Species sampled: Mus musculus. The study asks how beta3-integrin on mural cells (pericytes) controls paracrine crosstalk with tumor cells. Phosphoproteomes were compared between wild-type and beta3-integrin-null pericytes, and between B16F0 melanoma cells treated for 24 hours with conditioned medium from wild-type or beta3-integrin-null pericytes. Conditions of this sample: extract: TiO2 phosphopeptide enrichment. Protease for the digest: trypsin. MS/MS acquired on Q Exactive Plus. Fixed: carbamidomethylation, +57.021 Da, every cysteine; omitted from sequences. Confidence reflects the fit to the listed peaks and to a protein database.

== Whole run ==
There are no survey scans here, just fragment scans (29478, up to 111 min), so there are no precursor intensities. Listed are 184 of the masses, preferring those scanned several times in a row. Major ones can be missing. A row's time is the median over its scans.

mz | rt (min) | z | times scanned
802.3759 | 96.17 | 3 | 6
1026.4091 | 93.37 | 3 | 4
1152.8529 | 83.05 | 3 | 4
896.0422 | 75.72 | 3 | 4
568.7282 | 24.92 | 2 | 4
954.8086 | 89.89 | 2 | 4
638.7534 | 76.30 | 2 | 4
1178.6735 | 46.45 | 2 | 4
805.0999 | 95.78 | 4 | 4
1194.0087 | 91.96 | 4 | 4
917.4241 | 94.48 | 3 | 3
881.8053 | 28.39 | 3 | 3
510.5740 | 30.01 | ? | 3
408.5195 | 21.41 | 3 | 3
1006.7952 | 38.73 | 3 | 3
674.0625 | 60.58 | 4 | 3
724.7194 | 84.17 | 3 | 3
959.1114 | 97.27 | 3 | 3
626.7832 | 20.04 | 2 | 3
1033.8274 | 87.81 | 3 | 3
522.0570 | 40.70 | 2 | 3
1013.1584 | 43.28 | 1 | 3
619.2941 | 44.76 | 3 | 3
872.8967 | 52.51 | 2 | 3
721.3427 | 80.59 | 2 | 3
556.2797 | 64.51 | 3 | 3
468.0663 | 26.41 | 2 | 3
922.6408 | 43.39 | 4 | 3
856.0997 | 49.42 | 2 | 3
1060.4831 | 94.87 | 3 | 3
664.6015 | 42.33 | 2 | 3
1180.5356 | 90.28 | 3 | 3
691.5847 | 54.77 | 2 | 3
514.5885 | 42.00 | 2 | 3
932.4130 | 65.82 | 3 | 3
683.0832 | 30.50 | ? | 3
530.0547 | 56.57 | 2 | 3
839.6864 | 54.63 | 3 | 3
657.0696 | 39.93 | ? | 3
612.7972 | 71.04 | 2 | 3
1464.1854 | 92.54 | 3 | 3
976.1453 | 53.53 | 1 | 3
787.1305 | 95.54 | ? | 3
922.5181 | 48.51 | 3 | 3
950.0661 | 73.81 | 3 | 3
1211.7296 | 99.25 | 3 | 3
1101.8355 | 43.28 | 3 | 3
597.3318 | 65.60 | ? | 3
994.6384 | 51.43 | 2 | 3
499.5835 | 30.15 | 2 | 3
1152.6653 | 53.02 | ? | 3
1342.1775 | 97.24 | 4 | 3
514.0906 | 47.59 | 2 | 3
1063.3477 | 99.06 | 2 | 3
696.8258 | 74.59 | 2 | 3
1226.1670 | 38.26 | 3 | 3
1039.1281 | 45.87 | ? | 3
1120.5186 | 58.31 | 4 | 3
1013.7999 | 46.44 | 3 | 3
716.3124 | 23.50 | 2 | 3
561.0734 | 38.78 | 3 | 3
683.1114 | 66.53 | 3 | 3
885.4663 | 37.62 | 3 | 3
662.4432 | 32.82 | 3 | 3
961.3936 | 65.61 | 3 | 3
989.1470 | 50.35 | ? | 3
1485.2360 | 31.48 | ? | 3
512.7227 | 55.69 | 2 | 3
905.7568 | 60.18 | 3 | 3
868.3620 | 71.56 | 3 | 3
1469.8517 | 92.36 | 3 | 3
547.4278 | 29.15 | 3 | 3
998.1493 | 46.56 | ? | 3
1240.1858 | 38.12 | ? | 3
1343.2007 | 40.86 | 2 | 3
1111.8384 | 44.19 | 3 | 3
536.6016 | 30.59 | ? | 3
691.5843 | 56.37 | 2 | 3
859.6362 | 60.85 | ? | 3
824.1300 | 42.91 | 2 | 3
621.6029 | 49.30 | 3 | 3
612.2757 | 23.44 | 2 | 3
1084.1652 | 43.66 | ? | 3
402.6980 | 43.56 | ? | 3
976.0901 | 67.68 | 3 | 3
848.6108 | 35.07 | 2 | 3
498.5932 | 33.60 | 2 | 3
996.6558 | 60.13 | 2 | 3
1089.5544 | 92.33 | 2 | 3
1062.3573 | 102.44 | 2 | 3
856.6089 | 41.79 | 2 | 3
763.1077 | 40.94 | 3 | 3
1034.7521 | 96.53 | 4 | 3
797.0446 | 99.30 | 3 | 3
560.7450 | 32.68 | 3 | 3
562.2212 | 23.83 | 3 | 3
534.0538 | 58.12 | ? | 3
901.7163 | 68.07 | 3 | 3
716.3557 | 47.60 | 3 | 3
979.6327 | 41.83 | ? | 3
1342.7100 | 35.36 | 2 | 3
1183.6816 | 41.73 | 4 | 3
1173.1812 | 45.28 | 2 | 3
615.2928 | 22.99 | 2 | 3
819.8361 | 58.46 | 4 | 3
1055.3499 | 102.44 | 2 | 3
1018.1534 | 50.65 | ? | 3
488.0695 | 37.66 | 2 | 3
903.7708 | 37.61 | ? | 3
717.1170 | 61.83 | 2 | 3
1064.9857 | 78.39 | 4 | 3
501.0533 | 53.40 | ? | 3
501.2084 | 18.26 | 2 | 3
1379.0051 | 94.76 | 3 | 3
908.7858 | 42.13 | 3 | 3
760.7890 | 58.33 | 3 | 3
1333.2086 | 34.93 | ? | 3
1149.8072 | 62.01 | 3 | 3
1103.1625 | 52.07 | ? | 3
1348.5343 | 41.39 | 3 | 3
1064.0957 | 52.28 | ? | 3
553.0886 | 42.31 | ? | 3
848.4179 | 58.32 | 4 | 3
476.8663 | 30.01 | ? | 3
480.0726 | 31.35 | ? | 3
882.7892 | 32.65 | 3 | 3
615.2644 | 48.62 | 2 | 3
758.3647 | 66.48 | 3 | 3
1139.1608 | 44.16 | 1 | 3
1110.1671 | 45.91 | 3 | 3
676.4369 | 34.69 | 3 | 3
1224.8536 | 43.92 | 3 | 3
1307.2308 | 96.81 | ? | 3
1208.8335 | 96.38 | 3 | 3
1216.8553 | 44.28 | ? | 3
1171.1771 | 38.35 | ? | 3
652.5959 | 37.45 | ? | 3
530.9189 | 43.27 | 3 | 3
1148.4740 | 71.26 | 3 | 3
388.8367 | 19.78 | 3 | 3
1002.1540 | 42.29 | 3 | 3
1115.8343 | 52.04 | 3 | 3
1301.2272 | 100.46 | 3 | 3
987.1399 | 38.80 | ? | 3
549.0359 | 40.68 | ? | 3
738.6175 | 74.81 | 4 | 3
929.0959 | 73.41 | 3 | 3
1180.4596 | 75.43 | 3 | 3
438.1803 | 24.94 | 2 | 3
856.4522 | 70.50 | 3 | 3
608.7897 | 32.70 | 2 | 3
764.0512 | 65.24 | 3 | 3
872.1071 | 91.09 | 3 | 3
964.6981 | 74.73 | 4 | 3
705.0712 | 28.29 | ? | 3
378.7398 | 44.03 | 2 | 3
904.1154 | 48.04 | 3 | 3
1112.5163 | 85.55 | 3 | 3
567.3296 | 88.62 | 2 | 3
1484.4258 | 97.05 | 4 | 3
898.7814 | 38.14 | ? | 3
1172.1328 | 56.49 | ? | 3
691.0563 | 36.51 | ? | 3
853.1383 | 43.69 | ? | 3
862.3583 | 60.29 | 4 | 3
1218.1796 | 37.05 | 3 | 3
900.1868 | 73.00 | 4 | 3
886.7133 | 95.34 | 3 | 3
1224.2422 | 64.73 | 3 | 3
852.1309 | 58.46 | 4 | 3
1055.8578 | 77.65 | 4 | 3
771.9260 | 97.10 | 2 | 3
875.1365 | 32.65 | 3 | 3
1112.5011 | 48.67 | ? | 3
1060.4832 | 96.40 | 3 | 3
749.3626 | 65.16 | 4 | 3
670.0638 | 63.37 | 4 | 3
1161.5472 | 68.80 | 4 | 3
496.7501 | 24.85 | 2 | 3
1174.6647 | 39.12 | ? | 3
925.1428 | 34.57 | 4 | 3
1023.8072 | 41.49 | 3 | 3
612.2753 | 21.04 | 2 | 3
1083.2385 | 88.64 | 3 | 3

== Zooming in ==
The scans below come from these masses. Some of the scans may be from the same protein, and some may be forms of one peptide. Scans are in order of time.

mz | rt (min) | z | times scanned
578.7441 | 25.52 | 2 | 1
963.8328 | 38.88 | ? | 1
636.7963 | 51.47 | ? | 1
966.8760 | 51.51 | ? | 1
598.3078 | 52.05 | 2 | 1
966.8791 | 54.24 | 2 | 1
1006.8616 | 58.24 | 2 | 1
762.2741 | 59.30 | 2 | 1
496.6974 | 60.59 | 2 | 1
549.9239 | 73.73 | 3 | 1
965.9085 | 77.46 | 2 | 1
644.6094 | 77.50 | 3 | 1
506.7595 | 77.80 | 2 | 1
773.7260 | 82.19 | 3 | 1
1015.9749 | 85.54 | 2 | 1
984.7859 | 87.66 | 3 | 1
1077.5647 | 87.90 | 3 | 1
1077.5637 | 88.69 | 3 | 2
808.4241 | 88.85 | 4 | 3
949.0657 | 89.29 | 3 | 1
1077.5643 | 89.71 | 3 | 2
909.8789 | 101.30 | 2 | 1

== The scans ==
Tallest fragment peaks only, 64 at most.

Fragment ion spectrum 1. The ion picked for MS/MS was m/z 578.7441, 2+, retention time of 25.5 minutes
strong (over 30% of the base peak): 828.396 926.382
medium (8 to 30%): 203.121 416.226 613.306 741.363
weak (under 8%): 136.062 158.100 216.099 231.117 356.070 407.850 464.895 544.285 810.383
Identified fragments:
y4: 416.226
y5: 544.285
y8: 926.382
b2: 231.117
y6-H3PO4: 613.306
y7-H3PO4: 741.363
y8-H3PO4: 828.396
a2: 203.121
internal SQ: 216.099
Best candidate: MVSQS(+79.97)QPGSR - secure
Protein: CLIP-associating protein 2 (Clasp2, Q8BRT1)

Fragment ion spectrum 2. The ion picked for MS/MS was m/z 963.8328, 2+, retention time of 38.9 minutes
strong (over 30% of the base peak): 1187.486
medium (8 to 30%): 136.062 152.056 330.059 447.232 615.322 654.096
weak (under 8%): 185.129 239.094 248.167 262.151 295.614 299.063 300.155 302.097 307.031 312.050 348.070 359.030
Identified fragments:
y2: 262.151
y4: 447.232
b2: 185.129
b3: 300.155
y6-H3PO4: 615.322
internal ADD: 302.097
Best candidate: LADDEGDS(+79.97)DSES(+79.97)VGQSR - uncertain / LADDEGDSDS(+79.97)ES(+79.97)VGQSR - outside chance / LADDEGDS(+79.97)DS(+79.97)ESVGQSR - outside chance
Protein: Tyrosine-protein kinase BAZ1B (Baz1b, Q9Z277)

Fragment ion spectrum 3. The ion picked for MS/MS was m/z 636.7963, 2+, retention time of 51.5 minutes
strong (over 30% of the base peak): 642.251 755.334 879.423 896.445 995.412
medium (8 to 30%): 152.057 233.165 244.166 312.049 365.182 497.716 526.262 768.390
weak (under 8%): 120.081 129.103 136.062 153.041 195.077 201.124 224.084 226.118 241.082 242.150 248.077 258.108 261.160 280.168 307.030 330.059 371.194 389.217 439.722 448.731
Identified fragments:
y2: 244.166
y6: 642.251
y7: 755.334
b2: 261.160
b3: 389.217
y1-H2O: 129.103
y9-NH3: 995.412
y9-H2O 2+: 497.716
a2: 233.165
internal LS: 201.124
internal IQ: 242.150
internal QE: 258.108
internal IQE: 371.194
imm. F: 120.081
Best candidate: FIQELSGSS(+79.97)PK - favoured / FIQELSGS(+79.97)SPK - outside chance / FIQELS(+79.97)GSSPK - outside chance
Protein: Activator protein 4 (Tfap4, Q9JIZ5)

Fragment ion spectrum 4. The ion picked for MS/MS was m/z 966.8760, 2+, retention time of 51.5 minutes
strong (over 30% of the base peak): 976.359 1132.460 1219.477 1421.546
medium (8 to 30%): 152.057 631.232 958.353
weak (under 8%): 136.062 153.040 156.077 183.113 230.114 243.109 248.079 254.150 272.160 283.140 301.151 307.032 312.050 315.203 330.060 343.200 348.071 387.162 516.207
Identified fragments:
y1: 156.077
y2: 243.109
y4: 387.162
y5: 516.207
y6: 631.232
b3: 272.160
b4: 343.200
y9-H3PO4: 976.359
y11-H3PO4: 1132.460
y12-H3PO4: 1219.477
y14-H3PO4: 1421.546
b2-H2O: 183.113
b3-H2O: 254.150
a4: 315.203
internal SAA: 230.114
internal SAAA: 301.151
Best candidate: ISAAASDSGVES(+79.97)FDEGSSH - probable
Protein: Epidermal growth factor receptor kinase substrate 8 (Eps8, Q08509)

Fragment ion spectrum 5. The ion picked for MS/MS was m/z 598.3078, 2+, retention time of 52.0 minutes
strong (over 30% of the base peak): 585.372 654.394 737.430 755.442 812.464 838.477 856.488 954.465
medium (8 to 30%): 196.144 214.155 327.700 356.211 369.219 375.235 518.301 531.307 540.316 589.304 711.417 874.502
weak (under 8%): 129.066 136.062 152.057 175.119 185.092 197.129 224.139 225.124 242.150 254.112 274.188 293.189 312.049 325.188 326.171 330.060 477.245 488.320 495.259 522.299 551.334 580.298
Identified fragments:
y1: 175.119
y2: 274.188
y3: 375.235
y4: 488.320
y5: 585.372
y5 2+: 293.189
y8: 954.465
b2: 242.150
y6-H3PO4: 654.394
y6-H3PO4 2+: 327.700
y7-H3PO4: 755.442
y8-H3PO4: 856.488
b2-H2O: 224.139
b2-NH3: 225.124
b3-H2O: 325.188
b3-NH3: 326.171
a2: 214.155
precursor-H2O 2+: 589.304
Best candidate: QITTS(+79.97)PITVR - secure
Protein: Serine/threonine-protein kinase LATS1 (Lats1, Q8BYR2)

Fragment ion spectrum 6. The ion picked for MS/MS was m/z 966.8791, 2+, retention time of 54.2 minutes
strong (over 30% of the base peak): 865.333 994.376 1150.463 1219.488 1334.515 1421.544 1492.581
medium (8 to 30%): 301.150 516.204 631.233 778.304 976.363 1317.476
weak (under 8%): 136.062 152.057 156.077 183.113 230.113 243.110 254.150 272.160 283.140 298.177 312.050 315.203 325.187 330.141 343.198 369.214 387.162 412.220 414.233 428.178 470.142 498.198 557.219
Same precursor as scan 4, but 3 min later. A modification may sit on another residue here, which would move the fragments between the two sites. The peaks in common include scan 4's b3, b4, y1, y2, y4, y5 and y6.
Identified fragments:
y1: 156.077
y2: 243.110
y3: 330.141
y4: 387.162
y5: 516.204
y6: 631.233
y7: 778.304
y8: 865.333
y9: 994.376
y11: 1150.463
y12: 1317.476
b3: 272.160
b4: 343.198
b5: 414.233
y5-H2O: 498.198
y9-H2O: 976.363
y12-H3PO4: 1219.488
y13-H3PO4: 1334.515
y14-H3PO4: 1421.544
y15-H3PO4: 1492.581
b2-H2O: 183.113
b3-H2O: 254.150
b4-H2O: 325.187
a4: 315.203
internal SAA: 230.113
internal SAAA: 301.150
Best candidate: ISAAASDS(+79.97)GVESFDEGSSH - secure
Protein: Epidermal growth factor receptor kinase substrate 8 (Eps8, Q08509)

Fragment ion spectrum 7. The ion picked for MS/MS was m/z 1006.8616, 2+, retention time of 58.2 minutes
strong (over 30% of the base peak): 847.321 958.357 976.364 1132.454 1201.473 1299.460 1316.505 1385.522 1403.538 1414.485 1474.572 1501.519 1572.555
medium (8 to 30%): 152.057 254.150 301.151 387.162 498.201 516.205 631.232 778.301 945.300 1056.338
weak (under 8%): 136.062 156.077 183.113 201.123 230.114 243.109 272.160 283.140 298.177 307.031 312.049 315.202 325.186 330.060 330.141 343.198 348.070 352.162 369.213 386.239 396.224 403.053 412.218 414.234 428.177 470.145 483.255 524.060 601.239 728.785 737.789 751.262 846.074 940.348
Relative to scan 6, this peptide measures about 79.96 Da heavier. Recurring here: that scan's b5, y1, y2, y3, y4, y5, y6 and y7. Moved by the same mass: that scan's y8 to 945.300.
Identified fragments:
y1: 156.077
y2: 243.109
y3: 330.141
y4: 387.162
y5: 516.205
y6: 631.232
y7: 778.301
y8: 945.300
b2: 201.123
b3: 272.160
b4: 343.198
b5: 414.234
y8-H3PO4: 847.321
y9-H3PO4: 976.364
y9-H2O: 1056.338
y11-H3PO4: 1132.454
y12-H3PO4: 1299.460
y13-H3PO4: 1414.485
y14-H3PO4: 1501.519
y14-H3PO4 2+: 751.262
y15-H3PO4: 1572.555
b2-H2O: 183.113
b3-H2O: 254.150
b4-H2O: 325.186
b5-H2O: 396.224
b6-H2O: 483.255
a4: 315.202
a5: 386.239
internal SAA: 230.114
internal SAAA: 301.151
Best candidate: ISAAASDS(+79.97)GVES(+79.97)FDEGSSH - probable / ISAAAS(+79.97)DSGVES(+79.97)FDEGSSH - outside chance
Protein: Epidermal growth factor receptor kinase substrate 8 (Eps8, Q08509)

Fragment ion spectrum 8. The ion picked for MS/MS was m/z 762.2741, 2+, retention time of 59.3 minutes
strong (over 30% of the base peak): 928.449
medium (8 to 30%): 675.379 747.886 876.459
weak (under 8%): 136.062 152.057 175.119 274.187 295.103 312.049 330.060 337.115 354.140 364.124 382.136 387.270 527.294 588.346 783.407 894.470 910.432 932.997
Identified fragments:
y1: 175.119
y2: 274.187
y3: 387.270
y6: 588.346
y7: 675.379
b3-H3PO4: 295.103
b4-H3PO4: 382.136
Best candidate: (-17.03)-QNS(+79.97)SS(+79.97)SDSGGSIVR - outside chance / (-17.03)-QNS(+79.97)SSS(+79.97)DSGGSIVR - outside chance / (-17.03)-QNSS(+79.97)SS(+79.97)DSGGSIVR - outside chance / (-17.03)-QNSS(+79.97)S(+79.97)SDSGGSIVR - outside chance
Protein: Epidermal growth factor receptor kinase substrate 8 (Eps8, Q08509)

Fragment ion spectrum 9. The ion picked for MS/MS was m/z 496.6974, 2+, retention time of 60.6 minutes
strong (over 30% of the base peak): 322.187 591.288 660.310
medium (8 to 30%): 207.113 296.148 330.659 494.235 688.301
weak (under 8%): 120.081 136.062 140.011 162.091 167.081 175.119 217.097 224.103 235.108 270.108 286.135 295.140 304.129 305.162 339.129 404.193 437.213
Identified fragments:
y1: 175.119
y2: 322.187
y3: 437.213
y4: 494.235
y5: 591.288
y5 2+: 296.148
b2: 235.108
y2-NH3: 305.162
y6-H3PO4: 660.310
y6-H3PO4 2+: 330.659
y7-H3PO4 2+: 404.193
b2-H2O: 217.097
b3-H3PO4: 304.129
a2: 207.113
internal PGD: 270.108
imm. F: 120.081
Best candidate: SFS(+79.97)PGDFR - secure
Protein: Aftiphilin (Aftph, Q80WT5)

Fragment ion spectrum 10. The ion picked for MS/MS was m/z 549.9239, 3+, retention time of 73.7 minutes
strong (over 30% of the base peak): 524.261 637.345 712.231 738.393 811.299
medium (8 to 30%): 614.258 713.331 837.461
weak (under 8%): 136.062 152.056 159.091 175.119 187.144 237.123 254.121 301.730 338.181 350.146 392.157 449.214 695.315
Identified fragments:
y1: 175.119
y2: 338.181
y3: 524.261
y4: 637.345
y5: 738.393
y6: 837.461
b5: 712.231
b6: 811.299
y3-NH3 2+: 254.121
b5-H3PO4: 614.258
b6-H3PO4: 713.331
imm. W: 159.091
Best candidate: T(+79.97)YTHEVVTLWYR - uncertain / TYT(+79.97)HEVVTLWYR - uncertain
Protein: Cyclin-dependent kinase 2 (Cdk2, P97377) (or a close relative)

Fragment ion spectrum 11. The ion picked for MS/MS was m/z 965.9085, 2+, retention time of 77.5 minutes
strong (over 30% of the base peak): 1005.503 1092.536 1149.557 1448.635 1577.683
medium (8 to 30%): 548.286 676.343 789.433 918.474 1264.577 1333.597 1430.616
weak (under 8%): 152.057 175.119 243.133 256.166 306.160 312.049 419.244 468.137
Identified fragments:
y1: 175.119
y2: 306.160
y3: 419.244
y4: 548.286
y5: 676.343
y6: 789.433
y7: 918.474
y8: 1005.503
y9: 1092.536
y10: 1149.557
y11: 1264.577
b3: 256.166
y12-H3PO4: 1333.597
y13-H3PO4: 1448.635
y14-H3PO4: 1577.683
internal LE: 243.133
Best candidate: AALEDS(+79.97)N(+0.98)GSSELQEIMR - probable
Protein: Epidermal growth factor receptor kinase substrate 8 (Eps8, Q08509)

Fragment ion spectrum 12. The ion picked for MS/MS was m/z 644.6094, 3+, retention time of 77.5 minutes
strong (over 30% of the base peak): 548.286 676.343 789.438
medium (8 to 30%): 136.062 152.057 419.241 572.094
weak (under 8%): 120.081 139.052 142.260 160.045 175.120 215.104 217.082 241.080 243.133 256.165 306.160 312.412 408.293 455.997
Identified fragments:
y1: 175.120
y2: 306.160
y3: 419.241
y4: 548.286
y5: 676.343
y6: 789.438
b3: 256.165
internal SE: 217.082
internal LE: 243.133
Best candidate: AALEDS(+79.97)N(+0.98)GSSELQEIMR picked at isotope +1 - favoured
Protein: Epidermal growth factor receptor kinase substrate 8 (Eps8, Q08509), if the peptide is right

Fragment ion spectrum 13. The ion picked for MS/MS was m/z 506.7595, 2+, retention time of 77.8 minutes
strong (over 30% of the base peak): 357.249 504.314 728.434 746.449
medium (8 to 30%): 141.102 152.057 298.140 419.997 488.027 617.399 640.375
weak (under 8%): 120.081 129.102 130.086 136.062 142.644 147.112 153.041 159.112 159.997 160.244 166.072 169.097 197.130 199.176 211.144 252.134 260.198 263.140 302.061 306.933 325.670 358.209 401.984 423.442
Identified fragments:
y1: 147.112
y2: 260.198
y3: 357.249
y4: 504.314
y5: 617.399
y6: 746.449
y1-H2O: 129.102
y1-NH3: 130.086
y6-H2O: 728.434
b2-H3PO4: 169.097
b3-H3PO4: 298.140
internal PL: 211.144
internal IFP: 358.209
imm. F: 120.081
Best candidate: S(+79.97)VEIFPLK - secure
Protein: Family with sequence similarity 171, member A1 (Fam171a1, A2ATK9)

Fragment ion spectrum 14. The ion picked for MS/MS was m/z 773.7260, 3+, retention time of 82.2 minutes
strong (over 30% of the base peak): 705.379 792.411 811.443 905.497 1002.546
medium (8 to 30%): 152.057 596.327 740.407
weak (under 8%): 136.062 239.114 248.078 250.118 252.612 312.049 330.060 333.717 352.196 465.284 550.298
Identified fragments:
y7: 705.379
y8: 792.411
y9: 905.497
y10: 1002.546
y11 2+: 550.298
b2: 239.114
b3: 352.196
b4: 465.284
b6: 740.407
b7: 811.443
Best candidate: THLLQFALES(+79.97)PPISPVSSTSK - secure
Protein: E3 ubiquitin-protein ligase RAD18 (Rad18, Q9QXK2)

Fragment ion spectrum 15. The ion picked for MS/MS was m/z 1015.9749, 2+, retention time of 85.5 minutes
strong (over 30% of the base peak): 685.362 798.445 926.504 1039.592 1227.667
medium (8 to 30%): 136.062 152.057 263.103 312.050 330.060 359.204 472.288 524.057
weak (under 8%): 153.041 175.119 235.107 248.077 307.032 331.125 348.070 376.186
Identified fragments:
y1: 175.119
y3: 359.204
y4: 472.288
b2: 263.103
b3: 376.186
y7-H3PO4: 685.362
y8-H3PO4: 798.445
y10-H3PO4: 926.504
y11-H3PO4: 1039.592
y13-H3PO4: 1227.667
a2: 235.107
internal SNE: 331.125
Best candidate: DFLSNETSLGAIGSS(+79.97)LPSR - uncertain / DFLSNETSLGAIGS(+79.97)SLPSR - uncertain
Protein: Ankyrin repeat and IBR domain-containing protein 1 (Ankib1, Q6ZPS6)

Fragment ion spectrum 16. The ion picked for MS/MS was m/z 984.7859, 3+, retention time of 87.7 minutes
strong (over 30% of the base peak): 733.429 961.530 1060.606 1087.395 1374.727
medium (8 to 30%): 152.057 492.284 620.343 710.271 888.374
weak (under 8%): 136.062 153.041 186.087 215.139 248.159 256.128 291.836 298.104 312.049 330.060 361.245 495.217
Identified fragments:
y2: 248.159
y3: 361.245
y4: 492.284
y5: 620.343
y6: 733.429
y8: 961.530
y9: 1060.606
y12: 1374.727
b8-H3PO4: 710.271
b11-H2O: 1087.395
internal GQ: 186.087
internal TL: 215.139
Best candidate: ACHGAGSS(+79.97)PVTLSSGEGQEVDILQMLTK - favoured / ACHGAGS(+79.97)SPVTLSSGEGQEVDILQMLTK - outside chance
Protein: mRNA-decapping enzyme 1B (Dcp1b, Q3U564), if the peptide is right

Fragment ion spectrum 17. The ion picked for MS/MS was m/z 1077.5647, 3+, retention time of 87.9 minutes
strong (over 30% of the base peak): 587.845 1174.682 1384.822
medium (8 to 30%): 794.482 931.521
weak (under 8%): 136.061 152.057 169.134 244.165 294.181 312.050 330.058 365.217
Identified fragments:
y2: 244.165
y8: 794.482
y12: 1174.682
y12 2+: 587.845
y14: 1384.822
internal PVP: 294.181
internal PAPV: 365.217
Best candidate: SADTPSAPS(+79.97)PPPTPAPVPVPLPPSVPAPVSVPK - outside chance / SADTPSAPSPPPT(+79.97)PAPVPVPLPPSVPAPVSVPK - outside chance / SADT(+79.97)PSAPSPPPTPAPVPVPLPPSVPAPVSVPK - outside chance / S(+79.97)ADTPSAPSPPPTPAPVPVPLPPSVPAPVSVPK - outside chance
Protein: Epidermal growth factor receptor kinase substrate 8 (Eps8, Q08509), if the peptide is right

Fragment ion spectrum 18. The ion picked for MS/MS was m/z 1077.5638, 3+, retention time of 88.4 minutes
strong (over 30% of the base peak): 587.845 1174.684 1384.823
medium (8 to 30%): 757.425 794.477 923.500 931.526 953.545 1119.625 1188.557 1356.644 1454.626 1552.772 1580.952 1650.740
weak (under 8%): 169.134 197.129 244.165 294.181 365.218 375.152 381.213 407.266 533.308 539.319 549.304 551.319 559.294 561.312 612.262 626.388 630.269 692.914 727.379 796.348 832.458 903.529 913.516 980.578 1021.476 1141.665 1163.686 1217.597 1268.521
Identified fragments:
y2: 244.165
y6: 626.388
y8: 794.477
y10: 980.578
y11 2+: 539.319
y12: 1174.684
y12 2+: 587.845
y14: 1384.823
y14 2+: 692.914
y16: 1580.952
b4: 375.152
b7: 630.269
b15: 1454.626
b17: 1650.740
b7-H2O: 612.262
b9-H3PO4: 796.348
b13-H3PO4: 1188.557
b13-H2O: 1268.521
b15-H3PO4: 1356.644
b17-H3PO4: 1552.772
internal PV-CO: 169.134
internal PV: 197.129
internal PVP: 294.181
internal PAPV: 365.218
internal PPSV: 381.213
internal PVPL: 407.266
internal PPSVPA: 549.304
internal PAPVSV: 551.319
Best candidate: SADTPSAPS(+79.97)PPPTPAPVPVPLPPSVPAPVSVPK - favoured / SADTPSAPSPPPT(+79.97)PAPVPVPLPPSVPAPVSVPK - outside chance
Protein: Epidermal growth factor receptor kinase substrate 8 (Eps8, Q08509)

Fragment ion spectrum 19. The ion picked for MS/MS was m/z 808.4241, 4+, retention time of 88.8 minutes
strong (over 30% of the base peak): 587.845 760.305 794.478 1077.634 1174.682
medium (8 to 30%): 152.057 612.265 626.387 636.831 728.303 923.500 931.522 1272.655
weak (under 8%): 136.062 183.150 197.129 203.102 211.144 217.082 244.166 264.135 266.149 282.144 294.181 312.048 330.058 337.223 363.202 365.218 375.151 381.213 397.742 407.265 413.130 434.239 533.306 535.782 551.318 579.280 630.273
Identified fragments:
y2: 244.166
y6: 626.387
y8: 794.478
y8 2+: 397.742
y11: 1077.634
y12: 1174.682
y12 2+: 587.845
b4: 375.151
b7: 630.273
b7-H2O: 612.265
internal PL-CO: 183.150
internal PV: 197.129
internal PL: 211.144
internal DT: 217.082
internal PPS-H2O: 264.135
internal PAP: 266.149
internal PPS: 282.144
internal PVP: 294.181
internal PAPV: 365.218
internal PPSV: 381.213
internal PVPL: 407.265
internal PAPVSV: 551.318
Best candidate: SADTPSAPS(+79.97)PPPTPAPVPVPLPPSVPAPVSVPK - uncertain / SADTPSAPSPPPT(+79.97)PAPVPVPLPPSVPAPVSVPK - outside chance
Protein: Epidermal growth factor receptor kinase substrate 8 (Eps8, Q08509), if the peptide is right

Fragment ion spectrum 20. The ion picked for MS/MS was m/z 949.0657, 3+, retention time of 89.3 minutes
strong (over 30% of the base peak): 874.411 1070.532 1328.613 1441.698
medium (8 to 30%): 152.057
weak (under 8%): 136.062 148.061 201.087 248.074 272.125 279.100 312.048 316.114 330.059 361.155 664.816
Identified fragments:
y1: 148.061
y2: 279.100
b2: 248.074
b3: 361.155
b7: 874.411
b9: 1070.532
b11: 1328.613
b11 2+: 664.816
b12: 1441.698
internal AE: 201.087
internal AEA: 272.125
internal GEE: 316.114
Best candidate: SCLLDREPVEELSDS(+79.97)AGEEVAEAME - favoured / SCLLDREPVEELS(+79.97)DSAGEEVAEAME - outside chance
Protein: Ribonuclease P/MRP protein subunit POP5 (Pop5, Q9DB28)

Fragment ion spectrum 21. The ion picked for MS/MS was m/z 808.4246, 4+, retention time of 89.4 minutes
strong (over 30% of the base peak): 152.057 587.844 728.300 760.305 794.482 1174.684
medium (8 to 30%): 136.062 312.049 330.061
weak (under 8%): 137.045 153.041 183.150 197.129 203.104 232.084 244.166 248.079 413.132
Identified fragments:
y2: 244.166
y8: 794.482
y12: 1174.684
y12 2+: 587.844
internal PV: 197.129
Best candidate: SADTPSAPS(+79.97)PPPTPAPVPVPLPPSVPAPVSVPK - outside chance / SADT(+79.97)PSAPSPPPTPAPVPVPLPPSVPAPVSVPK - outside chance / S(+79.97)ADTPSAPSPPPTPAPVPVPLPPSVPAPVSVPK - outside chance / SADTPSAPSPPPT(+79.97)PAPVPVPLPPSVPAPVSVPK - outside chance
Protein: Epidermal growth factor receptor kinase substrate 8 (Eps8, Q08509), if the peptide is right

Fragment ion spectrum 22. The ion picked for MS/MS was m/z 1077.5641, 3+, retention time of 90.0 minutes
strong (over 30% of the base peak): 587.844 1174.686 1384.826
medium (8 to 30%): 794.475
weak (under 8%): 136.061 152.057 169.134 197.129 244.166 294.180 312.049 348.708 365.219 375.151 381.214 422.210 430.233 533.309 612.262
Identified fragments:
y2: 244.166
y8: 794.475
y12: 1174.686
y12 2+: 587.844
y14: 1384.826
b4: 375.151
b7-H2O: 612.262
internal PV-CO: 169.134
internal PV: 197.129
internal PVP: 294.180
internal PAPV: 365.219
internal PPSV: 381.214
Best candidate: SADTPSAPS(+79.97)PPPTPAPVPVPLPPSVPAPVSVPK - outside chance / SADTPSAPSPPPT(+79.97)PAPVPVPLPPSVPAPVSVPK - outside chance / SADTPS(+79.97)APSPPPTPAPVPVPLPPSVPAPVSVPK - outside chance
Protein: Epidermal growth factor receptor kinase substrate 8 (Eps8, Q08509), if the peptide is right

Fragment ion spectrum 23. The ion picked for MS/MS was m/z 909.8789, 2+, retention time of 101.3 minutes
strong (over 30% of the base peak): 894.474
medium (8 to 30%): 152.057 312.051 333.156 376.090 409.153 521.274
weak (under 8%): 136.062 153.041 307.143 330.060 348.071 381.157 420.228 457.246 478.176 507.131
Identified fragments:
y2: 307.143
y3: 420.228
y4: 521.274
y7: 894.474
b3: 376.090
b4: 507.131
b4-H3PO4: 409.153
Best candidate: (-17.03)-QPS(+79.97)MSEAMPLYTLCK - probable
Protein: RNA polymerase II subunit A C-terminal domain phosphatase (Ctdp1, Q7TSG2)

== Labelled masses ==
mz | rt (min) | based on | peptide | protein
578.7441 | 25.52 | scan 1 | MVSQS(+79.97)QPGSR | Clasp2
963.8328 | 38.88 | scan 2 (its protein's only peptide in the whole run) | LADDEGDS(+79.97)DSES(+79.97)VGQSR (site uncertain) | Baz1b (rests on one peptide)
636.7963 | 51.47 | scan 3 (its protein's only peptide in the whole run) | FIQELSGSS(+79.97)PK (site uncertain) | Tfap4 (rests on one peptide)
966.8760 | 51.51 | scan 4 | ISAAASDSGVES(+79.97)FDEGSSH | Eps8
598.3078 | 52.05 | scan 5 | QITTS(+79.97)PITVR | Lats1
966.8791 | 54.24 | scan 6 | ISAAASDS(+79.97)GVESFDEGSSH | Eps8
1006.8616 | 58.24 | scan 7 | ISAAASDS(+79.97)GVES(+79.97)FDEGSSH (site uncertain) | Eps8
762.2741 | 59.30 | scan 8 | (-17.03)-QNS(+79.97)SS(+79.97)SDSGGSIVR (site uncertain) | Eps8
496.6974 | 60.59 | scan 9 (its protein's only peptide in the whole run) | SFS(+79.97)PGDFR | Aftph (rests on one peptide)
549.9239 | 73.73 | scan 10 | T(+79.97)YTHEVVTLWYR (site uncertain) | Cdk2 (or a close relative)
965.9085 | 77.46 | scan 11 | AALEDS(+79.97)N(+0.98)GSSELQEIMR | Eps8
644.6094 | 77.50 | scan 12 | AALEDS(+79.97)N(+0.98)GSSELQEIMR picked at isotope +1 (uncertain) | Eps8, if the peptide is right
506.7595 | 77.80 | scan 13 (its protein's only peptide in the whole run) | S(+79.97)VEIFPLK | Fam171a1 (rests on one peptide)
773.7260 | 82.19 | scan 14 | THLLQFALES(+79.97)PPISPVSSTSK | Rad18
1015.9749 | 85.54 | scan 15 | DFLSNETSLGAIGSS(+79.97)LPSR (site uncertain) | Ankib1
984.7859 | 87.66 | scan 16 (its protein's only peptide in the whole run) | ACHGAGSS(+79.97)PVTLSSGEGQEVDILQMLTK (uncertain) | Dcp1b, if the peptide is right (rests on one peptide)
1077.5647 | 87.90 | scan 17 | SADTPSAPS(+79.97)PPPTPAPVPVPLPPSVPAPVSVPK (only a guess) | Eps8, if the peptide is right
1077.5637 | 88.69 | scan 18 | SADTPSAPS(+79.97)PPPTPAPVPVPLPPSVPAPVSVPK (site uncertain) | Eps8
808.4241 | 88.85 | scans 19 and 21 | SADTPSAPS(+79.97)PPPTPAPVPVPLPPSVPAPVSVPK (only a guess) | Eps8, if the peptide is right
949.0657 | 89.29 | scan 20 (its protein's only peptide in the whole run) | SCLLDREPVEELSDS(+79.97)AGEEVAEAME (site uncertain) | Pop5 (rests on one peptide)
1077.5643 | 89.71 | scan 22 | SADTPSAPS(+79.97)PPPTPAPVPVPLPPSVPAPVSVPK (only a guess) | Eps8, if the peptide is right
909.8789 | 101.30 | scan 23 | (-17.03)-QPS(+79.97)MSEAMPLYTLCK | Ctdp1

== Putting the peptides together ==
- Scans 4, 6, 7, 8, 11 and 18: 4 peptides of Epidermal growth factor receptor kinase substrate 8 (Eps8, Q08509). These scans cover residues 616-648, 656-669, 781-797 and 803-821 of its 821 residues. Scans 12, 17, 19, 21 and 22 may belong here too.